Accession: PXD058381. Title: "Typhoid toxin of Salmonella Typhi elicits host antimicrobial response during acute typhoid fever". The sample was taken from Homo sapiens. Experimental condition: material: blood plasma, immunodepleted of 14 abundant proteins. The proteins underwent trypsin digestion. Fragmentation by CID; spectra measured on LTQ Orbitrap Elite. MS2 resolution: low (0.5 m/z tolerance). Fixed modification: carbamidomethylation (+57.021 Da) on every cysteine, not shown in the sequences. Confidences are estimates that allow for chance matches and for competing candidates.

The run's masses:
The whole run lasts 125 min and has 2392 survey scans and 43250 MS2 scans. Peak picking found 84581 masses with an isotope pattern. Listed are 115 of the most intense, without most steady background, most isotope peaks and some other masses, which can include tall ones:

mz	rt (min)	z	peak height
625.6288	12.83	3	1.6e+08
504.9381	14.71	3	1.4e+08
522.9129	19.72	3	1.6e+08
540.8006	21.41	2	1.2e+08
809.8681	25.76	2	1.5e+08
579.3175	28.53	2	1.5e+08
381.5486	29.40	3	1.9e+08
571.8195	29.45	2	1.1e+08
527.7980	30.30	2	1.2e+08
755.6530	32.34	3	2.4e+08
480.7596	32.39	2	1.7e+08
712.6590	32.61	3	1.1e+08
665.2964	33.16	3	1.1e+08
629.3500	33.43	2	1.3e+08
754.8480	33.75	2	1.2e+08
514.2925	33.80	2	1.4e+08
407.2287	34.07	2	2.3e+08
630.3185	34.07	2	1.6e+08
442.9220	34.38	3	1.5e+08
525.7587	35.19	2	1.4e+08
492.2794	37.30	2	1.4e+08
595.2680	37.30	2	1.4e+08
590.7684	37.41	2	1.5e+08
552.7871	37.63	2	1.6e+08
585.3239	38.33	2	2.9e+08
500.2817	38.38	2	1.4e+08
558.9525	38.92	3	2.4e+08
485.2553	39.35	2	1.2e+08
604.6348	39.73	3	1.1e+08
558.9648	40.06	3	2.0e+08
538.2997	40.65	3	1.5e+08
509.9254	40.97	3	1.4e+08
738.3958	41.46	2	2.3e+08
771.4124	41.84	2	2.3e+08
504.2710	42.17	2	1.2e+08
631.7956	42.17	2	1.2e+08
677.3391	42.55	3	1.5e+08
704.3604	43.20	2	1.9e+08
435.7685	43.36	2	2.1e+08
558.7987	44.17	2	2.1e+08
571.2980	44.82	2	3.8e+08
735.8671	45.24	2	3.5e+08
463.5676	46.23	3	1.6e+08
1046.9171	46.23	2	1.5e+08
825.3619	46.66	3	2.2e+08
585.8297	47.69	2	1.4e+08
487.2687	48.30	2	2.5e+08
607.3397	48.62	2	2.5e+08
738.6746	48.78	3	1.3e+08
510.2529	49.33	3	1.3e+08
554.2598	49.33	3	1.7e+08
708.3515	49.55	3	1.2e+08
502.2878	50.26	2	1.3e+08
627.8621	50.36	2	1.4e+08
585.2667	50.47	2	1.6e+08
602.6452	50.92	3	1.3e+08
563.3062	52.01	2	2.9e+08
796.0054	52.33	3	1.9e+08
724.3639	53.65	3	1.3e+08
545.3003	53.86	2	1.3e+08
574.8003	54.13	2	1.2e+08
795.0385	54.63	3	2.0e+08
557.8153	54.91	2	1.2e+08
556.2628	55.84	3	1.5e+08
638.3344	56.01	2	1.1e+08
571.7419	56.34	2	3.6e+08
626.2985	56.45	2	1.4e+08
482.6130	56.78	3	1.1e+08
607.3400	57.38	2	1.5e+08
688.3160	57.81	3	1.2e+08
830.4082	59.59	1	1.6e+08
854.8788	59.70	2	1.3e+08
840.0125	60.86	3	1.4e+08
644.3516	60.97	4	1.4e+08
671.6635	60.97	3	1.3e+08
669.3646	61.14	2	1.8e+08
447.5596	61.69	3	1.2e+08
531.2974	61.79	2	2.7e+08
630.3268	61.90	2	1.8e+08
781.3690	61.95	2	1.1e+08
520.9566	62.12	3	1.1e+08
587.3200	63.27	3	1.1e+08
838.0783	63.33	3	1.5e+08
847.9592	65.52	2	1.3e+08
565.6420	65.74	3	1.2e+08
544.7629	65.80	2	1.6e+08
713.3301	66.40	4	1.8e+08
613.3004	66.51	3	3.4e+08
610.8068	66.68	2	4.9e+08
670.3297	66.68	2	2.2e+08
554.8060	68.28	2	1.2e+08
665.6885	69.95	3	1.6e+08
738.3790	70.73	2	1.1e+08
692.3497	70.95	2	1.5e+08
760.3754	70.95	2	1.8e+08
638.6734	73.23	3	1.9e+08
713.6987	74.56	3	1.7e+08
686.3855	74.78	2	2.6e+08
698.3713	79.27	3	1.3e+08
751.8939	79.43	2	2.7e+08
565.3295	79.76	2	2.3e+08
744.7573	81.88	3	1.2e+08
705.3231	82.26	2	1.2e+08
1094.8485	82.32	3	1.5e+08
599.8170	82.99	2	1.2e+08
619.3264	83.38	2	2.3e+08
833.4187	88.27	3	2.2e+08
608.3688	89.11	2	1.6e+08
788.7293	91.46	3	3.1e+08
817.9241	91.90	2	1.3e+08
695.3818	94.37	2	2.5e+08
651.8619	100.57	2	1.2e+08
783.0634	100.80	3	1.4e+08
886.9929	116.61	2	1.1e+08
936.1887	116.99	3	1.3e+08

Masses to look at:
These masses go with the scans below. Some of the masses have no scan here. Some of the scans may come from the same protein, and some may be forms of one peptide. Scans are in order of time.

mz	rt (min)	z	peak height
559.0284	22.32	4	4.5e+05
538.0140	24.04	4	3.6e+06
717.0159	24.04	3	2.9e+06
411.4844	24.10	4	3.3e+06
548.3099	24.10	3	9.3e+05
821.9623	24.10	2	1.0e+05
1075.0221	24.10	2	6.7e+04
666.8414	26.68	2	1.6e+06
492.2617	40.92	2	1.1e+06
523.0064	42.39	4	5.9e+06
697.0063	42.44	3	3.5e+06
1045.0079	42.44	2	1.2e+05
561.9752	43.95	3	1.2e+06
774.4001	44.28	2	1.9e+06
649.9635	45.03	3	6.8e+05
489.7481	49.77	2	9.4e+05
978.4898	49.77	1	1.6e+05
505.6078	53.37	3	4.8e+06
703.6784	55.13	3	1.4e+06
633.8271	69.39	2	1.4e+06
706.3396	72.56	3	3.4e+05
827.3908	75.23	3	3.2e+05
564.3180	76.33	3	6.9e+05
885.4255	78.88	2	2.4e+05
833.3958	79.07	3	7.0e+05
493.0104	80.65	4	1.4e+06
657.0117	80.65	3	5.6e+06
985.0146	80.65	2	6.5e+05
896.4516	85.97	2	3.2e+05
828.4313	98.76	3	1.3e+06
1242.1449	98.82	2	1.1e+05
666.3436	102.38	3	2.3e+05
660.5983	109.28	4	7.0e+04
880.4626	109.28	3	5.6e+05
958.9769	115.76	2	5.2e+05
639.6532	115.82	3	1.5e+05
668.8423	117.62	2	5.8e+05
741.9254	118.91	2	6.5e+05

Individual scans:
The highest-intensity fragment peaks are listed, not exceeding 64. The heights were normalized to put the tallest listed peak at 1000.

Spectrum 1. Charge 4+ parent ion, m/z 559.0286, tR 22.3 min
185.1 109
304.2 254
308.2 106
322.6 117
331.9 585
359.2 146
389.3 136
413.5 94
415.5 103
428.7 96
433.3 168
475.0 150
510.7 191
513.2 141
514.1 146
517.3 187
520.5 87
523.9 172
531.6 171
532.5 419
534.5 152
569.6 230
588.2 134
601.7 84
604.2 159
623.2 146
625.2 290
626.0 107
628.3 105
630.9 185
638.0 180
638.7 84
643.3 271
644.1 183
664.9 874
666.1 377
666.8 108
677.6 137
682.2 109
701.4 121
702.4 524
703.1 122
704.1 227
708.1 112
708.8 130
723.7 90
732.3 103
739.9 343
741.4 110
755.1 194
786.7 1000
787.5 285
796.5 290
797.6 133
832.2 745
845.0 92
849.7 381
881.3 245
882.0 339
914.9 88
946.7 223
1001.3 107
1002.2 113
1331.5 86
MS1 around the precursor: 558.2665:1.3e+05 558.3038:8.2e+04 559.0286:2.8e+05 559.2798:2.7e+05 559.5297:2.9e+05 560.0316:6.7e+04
Ion assignments:
304.2 → y2
433.3 → y3
331.9 → y5^2+
389.3 → y6^2+
569.6 → y9^2+
638.0 → y10^2+
1331.5 → y11
739.9 → y12^2+
796.5 → y13^2+
531.6 → y13^3+
832.2 → y14^2+
881.3 → y15^2+
588.2 → y15^3+
664.9 → y17^3+
702.4 → y18^3+
786.7 → b14^2+
Peptide call: KITEVALM[+15.9949]GHLSCDTKEER (prob. 99%)
Source protein: Apolipoprotein B-100 (APOB, P04114)

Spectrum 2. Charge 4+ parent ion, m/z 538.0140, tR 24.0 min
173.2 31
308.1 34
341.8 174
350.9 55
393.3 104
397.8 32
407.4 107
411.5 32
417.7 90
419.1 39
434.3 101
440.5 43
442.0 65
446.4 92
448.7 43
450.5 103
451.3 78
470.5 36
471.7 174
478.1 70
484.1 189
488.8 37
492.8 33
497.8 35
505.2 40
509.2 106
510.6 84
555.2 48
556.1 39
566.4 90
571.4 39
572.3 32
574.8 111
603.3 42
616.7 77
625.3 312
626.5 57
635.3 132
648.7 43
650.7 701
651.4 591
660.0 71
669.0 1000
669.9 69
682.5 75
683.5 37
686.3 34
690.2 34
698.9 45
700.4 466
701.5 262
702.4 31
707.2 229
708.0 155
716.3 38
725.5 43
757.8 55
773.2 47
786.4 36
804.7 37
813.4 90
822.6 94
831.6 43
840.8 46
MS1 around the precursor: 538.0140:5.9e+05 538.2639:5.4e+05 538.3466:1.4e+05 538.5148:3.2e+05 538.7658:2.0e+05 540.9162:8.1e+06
Ion assignments:
635.3 → y5
510.6 → y8^2+
574.8 → y9^2+
625.3 → y10^2+
669.0 → y11^2+
446.4 → y11^3+
725.5 → y12^2+
484.1 → y12^3+
571.4 → b6
700.4 → b7
813.4 → b8
407.4 → b8^2+
786.4 → b15^2+
Peptide call: KGNVATEISTERDLGQCDR (prob. 99%)
Source protein: Apolipoprotein B-100 (APOB, P04114)

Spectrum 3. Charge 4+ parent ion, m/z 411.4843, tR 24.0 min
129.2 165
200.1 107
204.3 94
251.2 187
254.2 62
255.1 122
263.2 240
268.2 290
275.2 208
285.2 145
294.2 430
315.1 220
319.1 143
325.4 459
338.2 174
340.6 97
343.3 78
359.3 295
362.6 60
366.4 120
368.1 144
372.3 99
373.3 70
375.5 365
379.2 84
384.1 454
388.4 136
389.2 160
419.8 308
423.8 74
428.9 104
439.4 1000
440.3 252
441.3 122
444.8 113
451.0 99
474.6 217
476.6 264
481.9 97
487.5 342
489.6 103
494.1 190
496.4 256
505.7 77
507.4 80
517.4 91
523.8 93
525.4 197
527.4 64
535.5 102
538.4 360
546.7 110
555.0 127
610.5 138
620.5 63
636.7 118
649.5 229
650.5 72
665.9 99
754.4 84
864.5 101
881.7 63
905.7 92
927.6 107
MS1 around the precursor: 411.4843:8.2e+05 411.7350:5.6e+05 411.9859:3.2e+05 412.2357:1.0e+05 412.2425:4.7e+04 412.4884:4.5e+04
Ion assignments:
204.3 → y2
275.2 → y3
388.4 → y4
525.4 → y5
384.1 → y7^2+
881.7 → y8
555.0 → y10^2+
294.2 → b2
535.5 → b4
268.2 → b4^2+
649.5 → b5
325.4 → b5^2+
439.4 → b7^2+
389.2 → b3-H2O
517.4 → b4-H2O
129.2 → a1 or y1-H2O
507.4 → y5-H2O or a4
650.5 → b5 isotope
Peptide call: RHIQNIDIQHLAGK (prob. 99%)
Source protein: Apolipoprotein B-100 (APOB, P04114)

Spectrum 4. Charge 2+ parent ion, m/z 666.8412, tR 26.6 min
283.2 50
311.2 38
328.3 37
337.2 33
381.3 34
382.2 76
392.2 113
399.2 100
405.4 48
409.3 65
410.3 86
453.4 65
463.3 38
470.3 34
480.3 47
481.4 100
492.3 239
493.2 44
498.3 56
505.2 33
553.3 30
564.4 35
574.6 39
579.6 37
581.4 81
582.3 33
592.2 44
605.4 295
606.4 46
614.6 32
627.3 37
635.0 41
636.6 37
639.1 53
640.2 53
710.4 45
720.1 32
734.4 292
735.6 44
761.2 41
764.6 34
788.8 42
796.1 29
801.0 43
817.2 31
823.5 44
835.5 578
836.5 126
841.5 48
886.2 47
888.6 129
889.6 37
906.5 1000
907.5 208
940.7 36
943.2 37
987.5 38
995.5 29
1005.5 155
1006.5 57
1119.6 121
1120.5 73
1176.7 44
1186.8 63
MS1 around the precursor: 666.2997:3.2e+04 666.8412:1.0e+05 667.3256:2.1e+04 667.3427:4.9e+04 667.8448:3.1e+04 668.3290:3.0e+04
Ion assignments:
405.4 → y3
492.3 → y4
605.4 → y5
734.4 → y6
835.5 → y7
906.5 → y8
1005.5 → y9
1119.6 → y10
1176.7 → y11
328.3 → b3
498.3 → b5
841.5 → b8
987.5 → y9-H2O
311.2 → b3-NH3
409.3 → b4-H2O
410.3 → b4-NH3
480.3 → b5-H2O
481.4 → b5-NH3
581.4 → b6-H2O
710.4 → b7-H2O
823.5 → b8-H2O
399.2 → a4
470.3 → a5
493.2 → y4 isotope
606.4 → y5 isotope
735.6 → y6 isotope
836.5 → y7 isotope
907.5 → y8 isotope
1006.5 → y9 isotope
1120.5 → y10 isotope
Peptide call: [+27.9949]-KGNVATEISTER (prob. 85%)
Source protein: Apolipoprotein B-100 (APOB, P04114)

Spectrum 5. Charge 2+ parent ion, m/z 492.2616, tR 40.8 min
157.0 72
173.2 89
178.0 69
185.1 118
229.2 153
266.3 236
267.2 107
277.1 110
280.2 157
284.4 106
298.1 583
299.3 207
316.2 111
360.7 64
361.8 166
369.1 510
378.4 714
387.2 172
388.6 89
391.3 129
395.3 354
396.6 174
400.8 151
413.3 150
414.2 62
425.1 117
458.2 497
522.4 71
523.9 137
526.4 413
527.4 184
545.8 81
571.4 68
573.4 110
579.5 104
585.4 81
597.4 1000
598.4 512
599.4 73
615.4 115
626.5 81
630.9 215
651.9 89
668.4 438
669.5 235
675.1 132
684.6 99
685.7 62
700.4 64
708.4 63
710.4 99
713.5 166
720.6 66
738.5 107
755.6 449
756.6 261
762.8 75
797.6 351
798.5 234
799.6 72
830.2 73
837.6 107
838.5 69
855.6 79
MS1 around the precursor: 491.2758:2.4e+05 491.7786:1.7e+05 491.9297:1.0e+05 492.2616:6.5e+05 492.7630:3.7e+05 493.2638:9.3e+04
Ion assignments:
413.3 → y3
526.4 → y4
597.4 → y5
668.4 → y6
755.6 → y7
378.4 → y7^2+
229.2 → b2
316.2 → b3
387.2 → b4
458.2 → b5
571.4 → b6
700.4 → b7
738.5 → y7-NH3
527.4 → y4 isotope
598.4 → y5 isotope
669.5 → y6 isotope
756.6 → y7 isotope
Peptide call: [+27.9949]-SISAALEHK (prob. 85%)
Source protein: Apolipoprotein B-100 (APOB, P04114)

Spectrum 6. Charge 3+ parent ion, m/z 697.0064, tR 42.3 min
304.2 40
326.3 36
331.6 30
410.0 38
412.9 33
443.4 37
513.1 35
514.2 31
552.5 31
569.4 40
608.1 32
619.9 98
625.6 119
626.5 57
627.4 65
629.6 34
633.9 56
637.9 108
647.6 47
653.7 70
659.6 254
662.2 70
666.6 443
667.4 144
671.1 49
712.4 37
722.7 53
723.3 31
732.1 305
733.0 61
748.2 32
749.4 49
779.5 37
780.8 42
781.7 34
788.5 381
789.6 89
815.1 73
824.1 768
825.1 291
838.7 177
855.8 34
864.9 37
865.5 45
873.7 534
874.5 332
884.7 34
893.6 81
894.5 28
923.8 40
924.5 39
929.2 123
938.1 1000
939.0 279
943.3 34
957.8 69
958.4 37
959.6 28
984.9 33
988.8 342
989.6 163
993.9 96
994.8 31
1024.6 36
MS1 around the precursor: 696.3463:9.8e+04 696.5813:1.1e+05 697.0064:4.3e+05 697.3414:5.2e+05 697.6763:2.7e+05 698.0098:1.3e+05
Relative to scan 1, this peptide measures about 144.09 Da lighter. Shared peaks include scan 1's y2, y9^2+ and y10^2+.
Ion assignments:
304.2 → y2
662.2 → y5
1024.6 → y8
569.4 → y9^2+
637.9 → y10^2+
666.6 → y11^2+
732.1 → y12^2+
788.5 → y13^2+
824.1 → y14^2+
873.7 → y15^2+
938.1 → y16^2+
625.6 → y16^3+
988.8 → y17^2+
659.6 → y17^3+
443.4 → b4
627.4 → b6
893.6 → b16^2+
929.2 → y16-H2O^2+
Peptide call: ITEVALMGHLSCDTKEER (prob. 99%)
Source protein: Apolipoprotein B-100 (APOB, P04114)

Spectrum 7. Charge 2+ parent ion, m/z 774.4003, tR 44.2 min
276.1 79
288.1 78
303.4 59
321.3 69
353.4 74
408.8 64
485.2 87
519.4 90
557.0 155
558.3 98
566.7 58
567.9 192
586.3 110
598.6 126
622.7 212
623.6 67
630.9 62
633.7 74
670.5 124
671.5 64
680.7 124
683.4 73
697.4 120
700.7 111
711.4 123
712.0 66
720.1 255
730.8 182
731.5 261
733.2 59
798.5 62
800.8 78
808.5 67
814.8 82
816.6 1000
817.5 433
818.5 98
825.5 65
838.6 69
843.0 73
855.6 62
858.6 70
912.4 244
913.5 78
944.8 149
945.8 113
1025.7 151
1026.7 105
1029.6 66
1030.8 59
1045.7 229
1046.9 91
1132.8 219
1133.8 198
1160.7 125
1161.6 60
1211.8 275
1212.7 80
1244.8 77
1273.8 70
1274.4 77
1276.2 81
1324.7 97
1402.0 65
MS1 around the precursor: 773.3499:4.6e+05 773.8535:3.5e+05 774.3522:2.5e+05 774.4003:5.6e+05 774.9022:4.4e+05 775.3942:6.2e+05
Ion assignments:
519.4 → y4
816.6 → y7
408.8 → y7^2+
944.8 → y8
1045.7 → y9
1132.8 → y10
630.9 → y11^2+
680.7 → y12^2+
1029.6 → b9
1160.7 → b10
1273.8 → b11
798.5 → y7-H2O
485.2 → b4-H2O
586.3 → b5-H2O
817.5 → y7 isotope
945.8 → y8 isotope
1046.9 → y9 isotope
1133.8 → y10 isotope
1161.6 → b10 isotope
Peptide call: [+27.9949]-CVQSTKPSLMIQK (prob. 85%)
Source protein: Apolipoprotein B-100 (APOB, P04114)

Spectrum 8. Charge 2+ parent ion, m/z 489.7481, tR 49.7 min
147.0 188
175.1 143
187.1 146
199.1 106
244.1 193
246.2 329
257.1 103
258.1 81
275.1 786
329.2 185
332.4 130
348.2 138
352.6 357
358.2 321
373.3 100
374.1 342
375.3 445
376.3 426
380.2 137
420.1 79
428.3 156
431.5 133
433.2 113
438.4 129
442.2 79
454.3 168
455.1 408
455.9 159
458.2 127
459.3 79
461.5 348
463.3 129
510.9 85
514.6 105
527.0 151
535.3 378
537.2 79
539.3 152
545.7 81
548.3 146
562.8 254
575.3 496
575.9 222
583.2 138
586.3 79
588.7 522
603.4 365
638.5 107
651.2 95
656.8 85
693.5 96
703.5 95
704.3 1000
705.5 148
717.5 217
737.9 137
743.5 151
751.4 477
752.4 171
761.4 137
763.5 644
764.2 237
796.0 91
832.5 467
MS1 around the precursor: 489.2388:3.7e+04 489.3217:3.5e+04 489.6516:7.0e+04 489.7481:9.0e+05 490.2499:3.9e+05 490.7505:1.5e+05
Ion assignments:
147.0 → y1
603.4 → y6
704.3 → y7
352.6 → y7^2+
575.3 → b5
761.4 → b7
832.5 → b8
458.2 → y5-NH3
586.3 → y6-NH3
358.2 → b3-H2O
348.2 → a3
257.1 → b2-H2O or y3-H2O
275.1 → y3 or b2
705.5 → y7 isotope
Peptide call: [+27.9949]-FVTQAEGAK (prob. 90%)
Source protein: Apolipoprotein B-100 (APOB, P04114)

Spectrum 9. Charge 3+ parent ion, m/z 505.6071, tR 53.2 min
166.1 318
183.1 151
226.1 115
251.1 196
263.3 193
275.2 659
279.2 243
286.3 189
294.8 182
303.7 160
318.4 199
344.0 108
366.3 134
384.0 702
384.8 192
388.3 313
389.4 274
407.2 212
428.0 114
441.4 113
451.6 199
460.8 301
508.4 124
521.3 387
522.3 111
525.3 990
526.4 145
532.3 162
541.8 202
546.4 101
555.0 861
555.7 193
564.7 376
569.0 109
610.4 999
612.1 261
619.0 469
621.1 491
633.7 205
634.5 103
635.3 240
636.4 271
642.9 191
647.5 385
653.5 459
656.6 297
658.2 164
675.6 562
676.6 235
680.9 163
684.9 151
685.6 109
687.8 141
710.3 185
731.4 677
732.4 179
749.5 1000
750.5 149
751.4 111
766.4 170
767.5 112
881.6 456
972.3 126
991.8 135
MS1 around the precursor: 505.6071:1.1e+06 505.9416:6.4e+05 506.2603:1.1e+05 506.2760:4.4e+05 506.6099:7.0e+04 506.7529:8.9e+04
Against scan 3, the neutral mass is about 128.11 Da lighter. Recurring here: scan 3's y3, y4, y5, y7^2+, y8 and y10^2+. Moved by the same mass: that scan's b2 to 166.1 (b1 here), b4 to 407.2 (b3 here), b5 to 521.3 (b4 here).
Ion assignments:
275.2 → y3
388.3 → y4
525.3 → y5
263.3 → y5^2+
653.5 → y6
384.0 → y7^2+
881.6 → y8
441.4 → y8^2+
555.0 → y10^2+
619.0 → y11^2+
675.6 → y12^2+
166.1 → b1
279.2 → b2
407.2 → b3
521.3 → b4
749.5 → b6
564.7 → b9^2+
621.1 → b10^2+
656.6 → b11^2+
684.9 → b12^2+
636.4 → y6-NH3
731.4 → b6-H2O
366.3 → b6-H2O^2+
647.5 → b11-H2O^2+
251.1 → a2
522.3 → b4 isotope
526.4 → y5 isotope
732.4 → b6-H2O isotope
750.5 → b6 isotope
Peptide call: [+27.9949]-HIQNIDIQHLAGK (prob. 80%)
Source protein: Apolipoprotein B-100 (APOB, P04114), if the peptide is right

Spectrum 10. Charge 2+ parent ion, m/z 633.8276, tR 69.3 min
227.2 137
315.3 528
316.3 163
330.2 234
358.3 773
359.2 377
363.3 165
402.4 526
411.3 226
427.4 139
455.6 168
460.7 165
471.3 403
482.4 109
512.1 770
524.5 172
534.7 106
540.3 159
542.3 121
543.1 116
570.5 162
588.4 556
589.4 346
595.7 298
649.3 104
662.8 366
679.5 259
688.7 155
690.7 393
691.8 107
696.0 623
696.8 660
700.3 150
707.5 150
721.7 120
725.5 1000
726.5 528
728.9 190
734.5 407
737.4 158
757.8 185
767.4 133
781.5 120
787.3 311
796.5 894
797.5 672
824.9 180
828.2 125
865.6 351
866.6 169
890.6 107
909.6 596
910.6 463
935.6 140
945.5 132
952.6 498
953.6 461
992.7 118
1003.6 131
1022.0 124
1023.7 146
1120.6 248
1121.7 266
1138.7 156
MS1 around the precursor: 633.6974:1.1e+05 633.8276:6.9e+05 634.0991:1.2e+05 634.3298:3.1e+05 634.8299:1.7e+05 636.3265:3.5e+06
Ion assignments:
315.3 → y3
402.4 → y4
588.4 → y5
725.5 → y6
363.3 → y6^2+
796.5 → y7
909.6 → y8
455.6 → y8^2+
512.1 → y9^2+
358.3 → b3
471.3 → b4
542.3 → b5
679.5 → b6
865.6 → b7
952.6 → b8
1120.6 → b10
707.5 → y6-H2O
227.2 → b2-H2O
330.2 → a3
726.5 → y6 isotope
866.6 → b7 isotope
Peptide call: [+27.9949]-SEILAHWSPAK (prob. 85%)
Source protein: Apolipoprotein B-100 (APOB, P04114)

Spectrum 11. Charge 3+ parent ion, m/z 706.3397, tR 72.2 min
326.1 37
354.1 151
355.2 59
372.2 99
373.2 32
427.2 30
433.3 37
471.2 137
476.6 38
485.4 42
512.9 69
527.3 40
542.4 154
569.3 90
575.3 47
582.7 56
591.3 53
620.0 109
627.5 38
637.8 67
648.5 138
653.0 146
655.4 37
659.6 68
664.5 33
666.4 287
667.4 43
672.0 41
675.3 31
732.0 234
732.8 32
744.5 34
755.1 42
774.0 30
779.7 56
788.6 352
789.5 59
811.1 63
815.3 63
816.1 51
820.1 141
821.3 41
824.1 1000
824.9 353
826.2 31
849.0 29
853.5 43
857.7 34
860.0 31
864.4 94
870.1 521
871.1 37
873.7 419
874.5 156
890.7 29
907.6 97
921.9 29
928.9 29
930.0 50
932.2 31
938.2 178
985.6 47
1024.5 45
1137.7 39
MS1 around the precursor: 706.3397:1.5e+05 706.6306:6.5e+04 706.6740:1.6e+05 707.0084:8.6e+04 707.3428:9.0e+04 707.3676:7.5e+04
Against scan 6, this peptide measures about 28.00 Da heavier. Recurring here: that scan's y9^2+, y10^2+, y11^2+, y12^2+, y13^2+, y14^2+, y15^2+ and y16^2+. Shifted by that mass, divided by the ion's charge: that scan's b4 to 471.2, b6 to 655.4, b16^2+ to 907.6.
Ion assignments:
433.3 → y3
1024.5 → y8
569.3 → y9^2+
637.8 → y10^2+
666.4 → y11^2+
732.0 → y12^2+
788.6 → y13^2+
824.1 → y14^2+
873.7 → y15^2+
938.2 → y16^2+
372.2 → b3
471.2 → b4
542.4 → b5
655.4 → b6
907.6 → b16^2+
648.5 → b17^3+
864.4 → y15-H2O^2+
354.1 → b3-H2O
373.2 → b3 isotope
Peptide call: [+27.9949]-ITEVALMGHLSCDTKEER (prob. 85%)
Source protein: Apolipoprotein B-100 (APOB, P04114)

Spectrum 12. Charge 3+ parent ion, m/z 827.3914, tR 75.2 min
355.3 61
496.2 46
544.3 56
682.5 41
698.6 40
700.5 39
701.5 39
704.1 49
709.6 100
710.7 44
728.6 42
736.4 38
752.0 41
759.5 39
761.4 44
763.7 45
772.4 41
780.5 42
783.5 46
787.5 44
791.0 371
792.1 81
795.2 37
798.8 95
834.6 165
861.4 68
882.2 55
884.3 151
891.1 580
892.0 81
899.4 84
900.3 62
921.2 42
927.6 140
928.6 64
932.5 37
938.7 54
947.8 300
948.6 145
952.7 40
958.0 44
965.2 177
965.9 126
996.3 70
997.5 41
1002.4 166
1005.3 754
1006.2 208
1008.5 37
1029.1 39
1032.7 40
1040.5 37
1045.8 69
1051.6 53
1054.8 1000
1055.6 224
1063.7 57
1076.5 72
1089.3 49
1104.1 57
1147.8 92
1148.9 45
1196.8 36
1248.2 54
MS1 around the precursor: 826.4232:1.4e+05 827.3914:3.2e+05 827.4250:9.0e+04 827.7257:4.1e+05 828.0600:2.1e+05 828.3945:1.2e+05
Ion assignments:
544.3 → y4
932.5 → y8
1076.5 → y10
709.6 → y13^2+
791.0 → y14^2+
834.6 → y15^2+
891.1 → y16^2+
947.8 → y17^2+
1005.3 → y18^2+
1054.8 → y19^2+
1104.1 → y20^2+
1147.8 → y21^2+
1063.7 → b10
1002.4 → y9-NH3
355.3 → b4-H2O
Peptide call: ADSVVDLLSYNVQGSGETTYD[-18.0106]HK (prob. 50%) or ADSVVDLLSYNVQGSGET[-18.0106]TYDHK (prob. 15%) or ADSVVDLLSYNVQGSGETT[-18.0106]YDHK (prob. 15%)
Same sequence; the site is what is uncertain.
Source protein: Apolipoprotein B-100 (APOB, P04114), if the peptide is right

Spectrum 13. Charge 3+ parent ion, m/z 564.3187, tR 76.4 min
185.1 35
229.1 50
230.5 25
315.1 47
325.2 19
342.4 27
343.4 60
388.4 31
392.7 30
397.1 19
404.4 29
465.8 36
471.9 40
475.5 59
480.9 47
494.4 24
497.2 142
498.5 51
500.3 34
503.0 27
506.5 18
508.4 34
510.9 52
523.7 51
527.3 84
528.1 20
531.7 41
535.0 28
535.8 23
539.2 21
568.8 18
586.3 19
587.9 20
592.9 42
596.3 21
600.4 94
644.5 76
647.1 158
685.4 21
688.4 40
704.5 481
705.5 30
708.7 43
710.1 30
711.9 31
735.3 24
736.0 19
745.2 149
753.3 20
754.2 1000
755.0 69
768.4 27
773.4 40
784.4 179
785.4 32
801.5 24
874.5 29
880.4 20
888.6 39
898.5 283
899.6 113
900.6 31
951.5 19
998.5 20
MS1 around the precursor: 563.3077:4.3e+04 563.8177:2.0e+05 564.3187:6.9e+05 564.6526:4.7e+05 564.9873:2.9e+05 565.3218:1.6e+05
Ion assignments:
647.1 → y12^2+
754.2 → y14^2+
185.1 → b2
500.3 → b5
888.6 → b8
494.4 → b9^2+
644.5 → b12^2+
745.2 → y14-H2O^2+
704.5 → y13^2+ or y7
Peptide call: ALVDTLKFVTQAEGAK (prob. 99%)
Source protein: Apolipoprotein B-100 (APOB, P04114)

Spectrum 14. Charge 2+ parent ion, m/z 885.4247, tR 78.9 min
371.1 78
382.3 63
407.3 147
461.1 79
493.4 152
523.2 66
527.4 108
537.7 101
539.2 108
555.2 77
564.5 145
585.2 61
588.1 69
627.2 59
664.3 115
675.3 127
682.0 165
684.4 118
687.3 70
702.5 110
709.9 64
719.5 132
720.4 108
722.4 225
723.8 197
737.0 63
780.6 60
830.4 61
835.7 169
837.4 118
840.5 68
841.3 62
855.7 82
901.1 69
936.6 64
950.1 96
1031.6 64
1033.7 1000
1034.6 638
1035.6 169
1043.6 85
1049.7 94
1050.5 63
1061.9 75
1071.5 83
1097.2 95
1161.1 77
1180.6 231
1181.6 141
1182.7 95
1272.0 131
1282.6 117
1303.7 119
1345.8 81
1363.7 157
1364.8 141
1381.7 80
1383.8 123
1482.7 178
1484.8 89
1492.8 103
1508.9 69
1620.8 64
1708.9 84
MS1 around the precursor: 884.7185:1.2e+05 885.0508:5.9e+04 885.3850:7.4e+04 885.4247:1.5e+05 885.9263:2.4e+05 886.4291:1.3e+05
Ion assignments:
407.3 → y3
722.4 → y6
837.4 → y7
936.6 → y8
1033.7 → y9
1180.6 → y10
1381.7 → y12
1482.7 → y13
1363.7 → b12
371.1 → b3-H2O
719.5 → b6-H2O
1031.6 → b9-NH3
1345.8 → b12-H2O
1034.6 → y9 isotope
1181.6 → y10 isotope
1364.8 → b12 isotope
Peptide call: [+27.9949]-KMTSNFPVDLSDYPK (prob. 85%)
Source protein: Apolipoprotein B-100 (APOB, P04114)

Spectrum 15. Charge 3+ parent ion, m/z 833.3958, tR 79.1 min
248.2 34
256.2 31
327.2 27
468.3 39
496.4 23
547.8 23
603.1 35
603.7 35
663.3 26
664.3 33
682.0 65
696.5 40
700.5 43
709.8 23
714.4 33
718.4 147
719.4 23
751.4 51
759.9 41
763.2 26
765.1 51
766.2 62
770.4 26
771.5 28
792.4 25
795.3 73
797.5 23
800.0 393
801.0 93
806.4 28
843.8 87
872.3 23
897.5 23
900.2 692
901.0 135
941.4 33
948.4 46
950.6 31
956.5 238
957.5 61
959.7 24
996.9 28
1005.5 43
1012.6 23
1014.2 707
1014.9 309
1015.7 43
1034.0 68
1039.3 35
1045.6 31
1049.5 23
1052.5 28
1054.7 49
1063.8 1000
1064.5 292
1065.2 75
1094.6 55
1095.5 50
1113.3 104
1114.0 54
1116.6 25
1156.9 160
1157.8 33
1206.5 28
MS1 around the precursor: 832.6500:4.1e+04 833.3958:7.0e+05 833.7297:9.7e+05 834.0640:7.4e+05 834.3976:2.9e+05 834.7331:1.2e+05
Ion assignments:
663.3 → y5
950.6 → y8
1094.6 → y10
718.4 → y13^2+
800.0 → y14^2+
843.8 → y15^2+
900.2 → y16^2+
956.5 → y17^2+
1014.2 → y18^2+
1063.8 → y19^2+
1113.3 → y20^2+
1156.9 → y21^2+
700.5 → b7
256.2 → b3-H2O
1045.6 → b10-H2O
Peptide call: ADSVVDLLSYNVQGSGETTYDHK (prob. 99%)
Source protein: Apolipoprotein B-100 (APOB, P04114)

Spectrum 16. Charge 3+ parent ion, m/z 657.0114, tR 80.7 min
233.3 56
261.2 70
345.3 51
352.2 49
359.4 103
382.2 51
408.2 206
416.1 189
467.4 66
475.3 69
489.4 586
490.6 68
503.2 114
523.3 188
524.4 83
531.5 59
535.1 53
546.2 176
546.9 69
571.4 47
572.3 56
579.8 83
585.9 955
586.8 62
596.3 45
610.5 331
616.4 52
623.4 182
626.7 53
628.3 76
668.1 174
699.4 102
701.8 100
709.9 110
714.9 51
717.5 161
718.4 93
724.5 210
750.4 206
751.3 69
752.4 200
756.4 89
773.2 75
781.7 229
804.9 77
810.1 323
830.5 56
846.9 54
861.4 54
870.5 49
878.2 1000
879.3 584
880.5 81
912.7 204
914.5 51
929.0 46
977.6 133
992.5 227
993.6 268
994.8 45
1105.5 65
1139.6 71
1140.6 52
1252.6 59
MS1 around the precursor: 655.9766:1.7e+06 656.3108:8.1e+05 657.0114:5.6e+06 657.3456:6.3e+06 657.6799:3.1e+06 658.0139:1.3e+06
Ion assignments:
261.2 → y2
408.2 → y3
523.3 → y4
750.4 → y6
992.5 → y8
1139.6 → y9
1252.6 → y10
752.4 → y12^2+
878.2 → y14^2+
585.9 → y14^3+
623.4 → y15^3+
352.2 → b3
467.4 → b4
717.5 → b6
359.4 → b6^2+
830.5 → b7
416.1 → b7^2+
977.6 → b8
489.4 → b8^2+
546.2 → b9^2+
610.5 → b10^2+
781.7 → b13^2+
861.4 → y7-H2O
699.4 → b6-H2O
524.4 → y4 isotope
718.4 → b6 isotope
751.3 → y6 isotope
1140.6 → y9 isotope
Peptide call: TIHDLHLFIENIDFNK (prob. 99%)
Source protein: Apolipoprotein B-100 (APOB, P04114)

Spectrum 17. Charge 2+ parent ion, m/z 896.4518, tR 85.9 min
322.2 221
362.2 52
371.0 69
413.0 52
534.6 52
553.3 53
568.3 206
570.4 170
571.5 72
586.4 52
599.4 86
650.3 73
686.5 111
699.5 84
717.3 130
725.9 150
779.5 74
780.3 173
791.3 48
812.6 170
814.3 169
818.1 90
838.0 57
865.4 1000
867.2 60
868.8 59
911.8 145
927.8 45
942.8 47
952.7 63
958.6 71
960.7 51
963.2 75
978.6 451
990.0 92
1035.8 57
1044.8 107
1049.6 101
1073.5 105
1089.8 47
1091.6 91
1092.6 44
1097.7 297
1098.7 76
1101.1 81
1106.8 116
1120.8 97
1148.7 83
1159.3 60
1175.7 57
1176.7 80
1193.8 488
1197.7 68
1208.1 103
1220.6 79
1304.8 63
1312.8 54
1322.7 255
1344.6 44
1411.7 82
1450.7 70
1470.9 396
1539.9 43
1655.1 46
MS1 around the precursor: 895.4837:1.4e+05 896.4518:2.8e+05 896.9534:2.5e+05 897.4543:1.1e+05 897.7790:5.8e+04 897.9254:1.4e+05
Ion assignments:
322.2 → y2
568.3 → y4
865.4 → y7
978.6 → y8
1106.8 → y9
1193.8 → y10
1322.7 → y11
1450.7 → y12
725.9 → y12^2+
818.1 → y14^2+
599.4 → b5
686.5 → b6
814.3 → b7
1470.9 → b13
650.3 → y5-NH3
960.7 → y8-H2O
1175.7 → y10-H2O
1176.7 → y10-NH3
1304.8 → y11-H2O
1097.7 → a10
Peptide call: [+27.9949]-EALKESQLPTVMDFR (prob. 85%)
Source protein: Apolipoprotein B-100 (APOB, P04114)

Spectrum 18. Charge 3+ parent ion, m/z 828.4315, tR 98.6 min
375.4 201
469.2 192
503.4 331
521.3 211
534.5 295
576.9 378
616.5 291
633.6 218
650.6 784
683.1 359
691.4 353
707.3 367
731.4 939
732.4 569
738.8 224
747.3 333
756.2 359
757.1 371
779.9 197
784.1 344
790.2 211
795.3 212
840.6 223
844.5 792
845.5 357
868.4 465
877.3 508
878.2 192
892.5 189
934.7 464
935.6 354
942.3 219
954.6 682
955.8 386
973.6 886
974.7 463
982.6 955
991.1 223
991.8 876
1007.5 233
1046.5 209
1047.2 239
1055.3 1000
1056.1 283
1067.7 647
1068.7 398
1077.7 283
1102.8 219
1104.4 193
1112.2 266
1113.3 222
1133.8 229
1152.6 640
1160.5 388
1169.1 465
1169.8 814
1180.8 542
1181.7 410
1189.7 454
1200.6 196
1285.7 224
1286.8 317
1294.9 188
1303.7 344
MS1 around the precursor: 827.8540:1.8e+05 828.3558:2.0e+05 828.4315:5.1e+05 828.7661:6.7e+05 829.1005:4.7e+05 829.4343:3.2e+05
Ion assignments:
375.4 → y3
503.4 → y4
616.5 → y5
731.4 → y6
844.5 → y7
973.6 → y8
1189.7 → y10
1303.7 → y11
840.6 → b8
954.6 → b9
1067.7 → b10
534.5 → b10^2+
1180.8 → b11
1294.9 → b12
691.4 → b13^2+
756.2 → b14^2+
877.3 → b16^2+
934.7 → b17^2+
991.1 → b18^2+
1055.3 → b19^2+
1169.1 → b21^2+
1285.7 → y11-H2O
1102.8 → y20-H2O^2+ or y9
732.4 → y6 isotope
845.5 → y7 isotope
974.7 → y8 isotope
1068.7 → b10 isotope
1181.7 → b11 isotope
Peptide call: NFVASHIANILNSEELDIQDLK (prob. 99%)
Source protein: Apolipoprotein B-100 (APOB, P04114)

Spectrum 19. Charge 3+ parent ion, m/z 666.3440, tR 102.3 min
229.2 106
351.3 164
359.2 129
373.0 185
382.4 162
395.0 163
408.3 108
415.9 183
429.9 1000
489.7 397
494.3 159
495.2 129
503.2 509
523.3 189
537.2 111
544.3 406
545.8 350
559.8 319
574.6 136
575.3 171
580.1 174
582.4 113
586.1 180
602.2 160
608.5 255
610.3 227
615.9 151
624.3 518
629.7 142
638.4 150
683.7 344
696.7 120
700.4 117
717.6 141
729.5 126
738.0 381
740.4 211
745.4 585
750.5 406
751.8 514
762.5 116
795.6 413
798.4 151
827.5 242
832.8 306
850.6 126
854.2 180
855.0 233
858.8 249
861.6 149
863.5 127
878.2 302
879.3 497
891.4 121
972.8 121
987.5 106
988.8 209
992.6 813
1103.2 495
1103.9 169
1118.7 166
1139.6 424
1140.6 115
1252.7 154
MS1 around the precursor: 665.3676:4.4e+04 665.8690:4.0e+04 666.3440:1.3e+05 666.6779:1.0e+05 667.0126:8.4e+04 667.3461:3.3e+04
Against scan 16, this peptide measures about 28.00 Da heavier. The peaks in common include scan 16's y3, y4, y6, y8, y9, y10 and y14^2+. Shifted by that mass, divided by the ion's charge: scan 16's b6 to 745.4, b7^2+ to 429.9, b8^2+ to 503.2, b9^2+ to 559.8, b10^2+ to 624.3.
Ion assignments:
408.3 → y3
523.3 → y4
750.5 → y6
879.3 → y7
992.6 → y8
1139.6 → y9
1252.7 → y10
751.8 → y12^2+
878.2 → y14^2+
608.5 → b5
745.4 → b6
429.9 → b7^2+
503.2 → b8^2+
1118.7 → b9
559.8 → b9^2+
624.3 → b10^2+
738.0 → b12^2+
795.6 → b13^2+
861.6 → y7-H2O
987.5 → b8-H2O
494.3 → b8-H2O^2+
1140.6 → y9 isotope
Peptide call: [+27.9949]-TIHDLHLFIENIDFNK (prob. 70%) or T[+27.9949]IHDLHLFIENIDFNK (prob. 10%)
Same sequence; the site is what is uncertain.
Source protein: Apolipoprotein B-100 (APOB, P04114), if the peptide is right

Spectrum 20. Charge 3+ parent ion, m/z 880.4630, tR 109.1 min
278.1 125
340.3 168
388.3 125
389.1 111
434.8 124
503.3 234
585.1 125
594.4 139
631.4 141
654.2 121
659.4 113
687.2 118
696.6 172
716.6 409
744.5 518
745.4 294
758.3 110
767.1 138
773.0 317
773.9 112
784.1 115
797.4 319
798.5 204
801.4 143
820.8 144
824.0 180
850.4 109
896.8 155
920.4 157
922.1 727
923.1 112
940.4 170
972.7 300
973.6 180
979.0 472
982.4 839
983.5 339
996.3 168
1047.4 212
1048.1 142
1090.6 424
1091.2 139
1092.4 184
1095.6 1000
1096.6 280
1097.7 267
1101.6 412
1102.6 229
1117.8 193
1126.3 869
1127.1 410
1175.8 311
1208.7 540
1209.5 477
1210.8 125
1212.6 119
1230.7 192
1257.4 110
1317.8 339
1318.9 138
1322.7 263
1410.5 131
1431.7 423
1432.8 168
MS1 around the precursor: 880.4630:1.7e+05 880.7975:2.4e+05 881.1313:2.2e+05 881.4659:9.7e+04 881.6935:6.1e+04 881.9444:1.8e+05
Ion assignments:
388.3 → y3
503.3 → y4
631.4 → y5
744.5 → y6
972.7 → y8
1101.6 → y9
1230.7 → y10
1317.8 → y11
659.4 → y11^2+
1431.7 → y12
716.6 → y12^2+
773.0 → y13^2+
922.1 → y16^2+
979.0 → y17^2+
1047.4 → y18^2+
1090.6 → y19^2+
1126.3 → y20^2+
1175.8 → y21^2+
784.1 → y21^3+
797.4 → b7
434.8 → b8^2+
982.4 → b9
1095.6 → b10
1208.7 → b11
1322.7 → b12
850.4 → b8-H2O
696.6 → b13-H2O^2+
745.4 → y6 isotope
798.5 → b7 isotope
973.6 → y8 isotope
983.5 → b9 isotope
1096.6 → b10 isotope
1102.6 → y9 isotope
1209.5 → b11 isotope
1318.9 → y11 isotope
1432.8 → y12 isotope
Peptide call: [+27.9949]-NFVASHIANILNSEELDIQDLKK (prob. 85%)
Source protein: Apolipoprotein B-100 (APOB, P04114)

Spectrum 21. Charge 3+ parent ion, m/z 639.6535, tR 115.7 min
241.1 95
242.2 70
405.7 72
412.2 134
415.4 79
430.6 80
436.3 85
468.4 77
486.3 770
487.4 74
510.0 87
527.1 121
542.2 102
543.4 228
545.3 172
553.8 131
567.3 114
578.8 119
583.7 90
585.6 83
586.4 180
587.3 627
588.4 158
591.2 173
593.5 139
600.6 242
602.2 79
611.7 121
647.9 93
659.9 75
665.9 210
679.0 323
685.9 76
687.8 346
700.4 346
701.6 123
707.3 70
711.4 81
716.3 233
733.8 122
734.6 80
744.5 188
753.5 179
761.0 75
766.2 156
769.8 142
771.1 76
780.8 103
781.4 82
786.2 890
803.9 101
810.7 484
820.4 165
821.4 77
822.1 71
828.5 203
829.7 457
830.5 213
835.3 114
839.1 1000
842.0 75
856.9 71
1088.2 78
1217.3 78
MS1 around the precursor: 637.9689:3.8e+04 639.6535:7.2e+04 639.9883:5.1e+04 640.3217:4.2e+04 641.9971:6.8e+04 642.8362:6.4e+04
Ion assignments:
486.3 → y4
587.3 → y5
700.4 → y6
828.5 → y7
687.8 → y12^2+
753.5 → y13^2+
810.7 → y14^2+
839.1 → y15^2+
241.1 → b2
412.2 → b4
543.4 → b5
665.9 → b12^2+
716.3 → b13^2+
829.7 → b15^2+
468.4 → y4-H2O
586.4 → y10-H2O^2+
679.0 → y12-H2O^2+
744.5 → y13-H2O^2+
707.3 → b13-H2O^2+
820.4 → b15-H2O^2+
600.6 → b11-H2O^2+ or b6
487.4 → y4 isotope
588.4 → y5 isotope
Peptide call: [+27.9949]-VIGNMGQTMEQLTPELK (prob. 85%)
Source protein: Apolipoprotein B-100 (APOB, P04114)

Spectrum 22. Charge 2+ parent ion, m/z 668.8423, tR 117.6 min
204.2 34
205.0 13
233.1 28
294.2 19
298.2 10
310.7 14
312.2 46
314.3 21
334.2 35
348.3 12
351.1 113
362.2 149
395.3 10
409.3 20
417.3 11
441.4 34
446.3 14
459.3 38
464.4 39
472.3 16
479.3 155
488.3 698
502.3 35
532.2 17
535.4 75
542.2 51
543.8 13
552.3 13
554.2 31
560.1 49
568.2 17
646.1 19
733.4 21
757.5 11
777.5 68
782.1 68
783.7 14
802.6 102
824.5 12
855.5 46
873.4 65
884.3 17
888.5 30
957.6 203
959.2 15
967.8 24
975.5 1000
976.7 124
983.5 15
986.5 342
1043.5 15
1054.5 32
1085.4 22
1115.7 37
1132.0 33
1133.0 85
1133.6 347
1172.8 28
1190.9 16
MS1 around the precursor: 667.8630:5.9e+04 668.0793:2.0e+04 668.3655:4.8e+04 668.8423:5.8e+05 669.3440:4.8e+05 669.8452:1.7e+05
Ion assignments:
204.2 → y2
351.1 → y3
464.4 → y4
535.4 → y5
777.5 → y7
975.5 → y9
488.3 → y9^2+
233.1 → b2
362.2 → b3
459.3 → b4
802.6 → b7
873.4 → b8
986.5 → b9
1133.6 → b10
957.6 → y9-H2O
479.3 → y9-H2O^2+
542.2 → b5-H2O
855.5 → b8-H2O
976.7 → y9 isotope
Peptide call: [+27.9949]-GFEPTLEALFGK (prob. 90%)
Source protein: Apolipoprotein B-100 (APOB, P04114)

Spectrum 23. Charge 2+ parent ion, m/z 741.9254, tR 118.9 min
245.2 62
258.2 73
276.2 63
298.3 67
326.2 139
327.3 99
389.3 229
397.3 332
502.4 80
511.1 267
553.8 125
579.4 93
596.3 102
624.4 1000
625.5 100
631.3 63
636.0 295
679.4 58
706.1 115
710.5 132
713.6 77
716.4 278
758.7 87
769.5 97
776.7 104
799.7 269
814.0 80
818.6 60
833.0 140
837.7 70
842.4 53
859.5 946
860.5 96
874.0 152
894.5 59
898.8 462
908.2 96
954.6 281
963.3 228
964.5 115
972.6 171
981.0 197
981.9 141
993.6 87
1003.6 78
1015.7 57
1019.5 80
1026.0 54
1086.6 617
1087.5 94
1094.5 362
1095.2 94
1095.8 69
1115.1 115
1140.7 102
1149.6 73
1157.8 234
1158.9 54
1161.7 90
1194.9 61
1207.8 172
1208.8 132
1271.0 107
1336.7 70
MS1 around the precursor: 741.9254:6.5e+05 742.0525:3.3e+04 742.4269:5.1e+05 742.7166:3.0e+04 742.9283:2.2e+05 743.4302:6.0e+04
Ion assignments:
276.2 → y2
389.3 → y3
502.4 → y4
631.3 → y5
859.5 → y7
972.6 → y8
1086.6 → y9
1157.8 → y10
579.4 → y10^2+
1271.0 → y11
636.0 → y11^2+
326.2 → b3
397.3 → b4
511.1 → b5
624.4 → b6
1094.5 → b10
1207.8 → b11
1336.7 → b12
258.2 → y2-H2O
842.4 → y7-NH3
954.6 → y8-H2O
1140.7 → y10-NH3
298.3 → a3
625.5 → b6 isotope
860.5 → y7 isotope
1087.5 → y9 isotope
1158.9 → y10 isotope
1208.8 → b11 isotope
Peptide call: [+27.9949]-IAIANIIDEIIEK (prob. 90%)
Source protein: Apolipoprotein B-100 (APOB, P04114)

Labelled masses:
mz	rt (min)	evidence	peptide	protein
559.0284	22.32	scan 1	KITEVALM[+15.9949]GHLSCDTKEER	APOB
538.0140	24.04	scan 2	KGNVATEISTERDLGQCDR	APOB
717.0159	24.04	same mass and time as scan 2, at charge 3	KGNVATEISTERDLGQCDR	APOB
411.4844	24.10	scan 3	RHIQNIDIQHLAGK	APOB
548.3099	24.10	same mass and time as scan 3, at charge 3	RHIQNIDIQHLAGK	APOB
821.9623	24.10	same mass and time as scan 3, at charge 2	RHIQNIDIQHLAGK	APOB
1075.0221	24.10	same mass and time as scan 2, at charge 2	KGNVATEISTERDLGQCDR	APOB
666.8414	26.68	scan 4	[+27.9949]-KGNVATEISTER	APOB
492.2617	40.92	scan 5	[+27.9949]-SISAALEHK	APOB
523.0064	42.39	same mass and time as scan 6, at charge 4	ITEVALMGHLSCDTKEER	APOB
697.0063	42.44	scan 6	ITEVALMGHLSCDTKEER	APOB
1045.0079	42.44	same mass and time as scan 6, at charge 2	ITEVALMGHLSCDTKEER	APOB
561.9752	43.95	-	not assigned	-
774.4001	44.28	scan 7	[+27.9949]-CVQSTKPSLMIQK	APOB
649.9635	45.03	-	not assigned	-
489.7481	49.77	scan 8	[+27.9949]-FVTQAEGAK	APOB
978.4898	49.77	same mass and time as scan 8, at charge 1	[+27.9949]-FVTQAEGAK	APOB
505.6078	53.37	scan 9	[+27.9949]-HIQNIDIQHLAGK (uncertain)	APOB, if the peptide is right
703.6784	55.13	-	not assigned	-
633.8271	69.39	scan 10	[+27.9949]-SEILAHWSPAK	APOB
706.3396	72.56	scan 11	[+27.9949]-ITEVALMGHLSCDTKEER	APOB
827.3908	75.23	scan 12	ADSVVDLLSYNVQGSGETTYD[-18.0106]HK (uncertain)	APOB, if the peptide is right
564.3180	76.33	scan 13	ALVDTLKFVTQAEGAK	APOB
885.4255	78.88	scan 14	[+27.9949]-KMTSNFPVDLSDYPK	APOB
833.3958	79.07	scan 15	ADSVVDLLSYNVQGSGETTYDHK	APOB
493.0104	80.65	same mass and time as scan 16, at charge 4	TIHDLHLFIENIDFNK	APOB
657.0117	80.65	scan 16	TIHDLHLFIENIDFNK	APOB
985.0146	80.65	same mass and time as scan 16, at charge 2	TIHDLHLFIENIDFNK	APOB
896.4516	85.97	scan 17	[+27.9949]-EALKESQLPTVMDFR	APOB
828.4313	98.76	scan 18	NFVASHIANILNSEELDIQDLK	APOB
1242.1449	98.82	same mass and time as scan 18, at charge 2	NFVASHIANILNSEELDIQDLK	APOB
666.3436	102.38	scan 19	[+27.9949]-TIHDLHLFIENIDFNK (uncertain)	APOB, if the peptide is right
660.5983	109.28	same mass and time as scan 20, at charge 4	[+27.9949]-NFVASHIANILNSEELDIQDLKK	APOB
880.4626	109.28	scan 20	[+27.9949]-NFVASHIANILNSEELDIQDLKK	APOB
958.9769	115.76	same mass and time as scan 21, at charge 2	[+27.9949]-VIGNMGQTMEQLTPELK	APOB
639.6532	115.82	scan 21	[+27.9949]-VIGNMGQTMEQLTPELK	APOB
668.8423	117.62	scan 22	[+27.9949]-GFEPTLEALFGK	APOB
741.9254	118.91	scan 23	[+27.9949]-IAIANIIDEIIEK	APOB

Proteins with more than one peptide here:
- Scans 1, 2, 3, 4, 5, 6, 7, 8, 10, 11, 13, 14, 15, 16, 17, 18, 20, 21, 22 and 23: 19 peptides of Apolipoprotein B-100 (APOB, P04114). These scans cover residues 196-214, 491-507, 513-525, 591-613, 617-631, 696-707, 1028-1043, 1100-1118, 1135-1145, 1188-1202, 1393-1415, 1959-1967, 2196-2208, 2225-2240 and 2271-2284 of its 4563 residues. Scans 9, 12 and 19 may belong here too.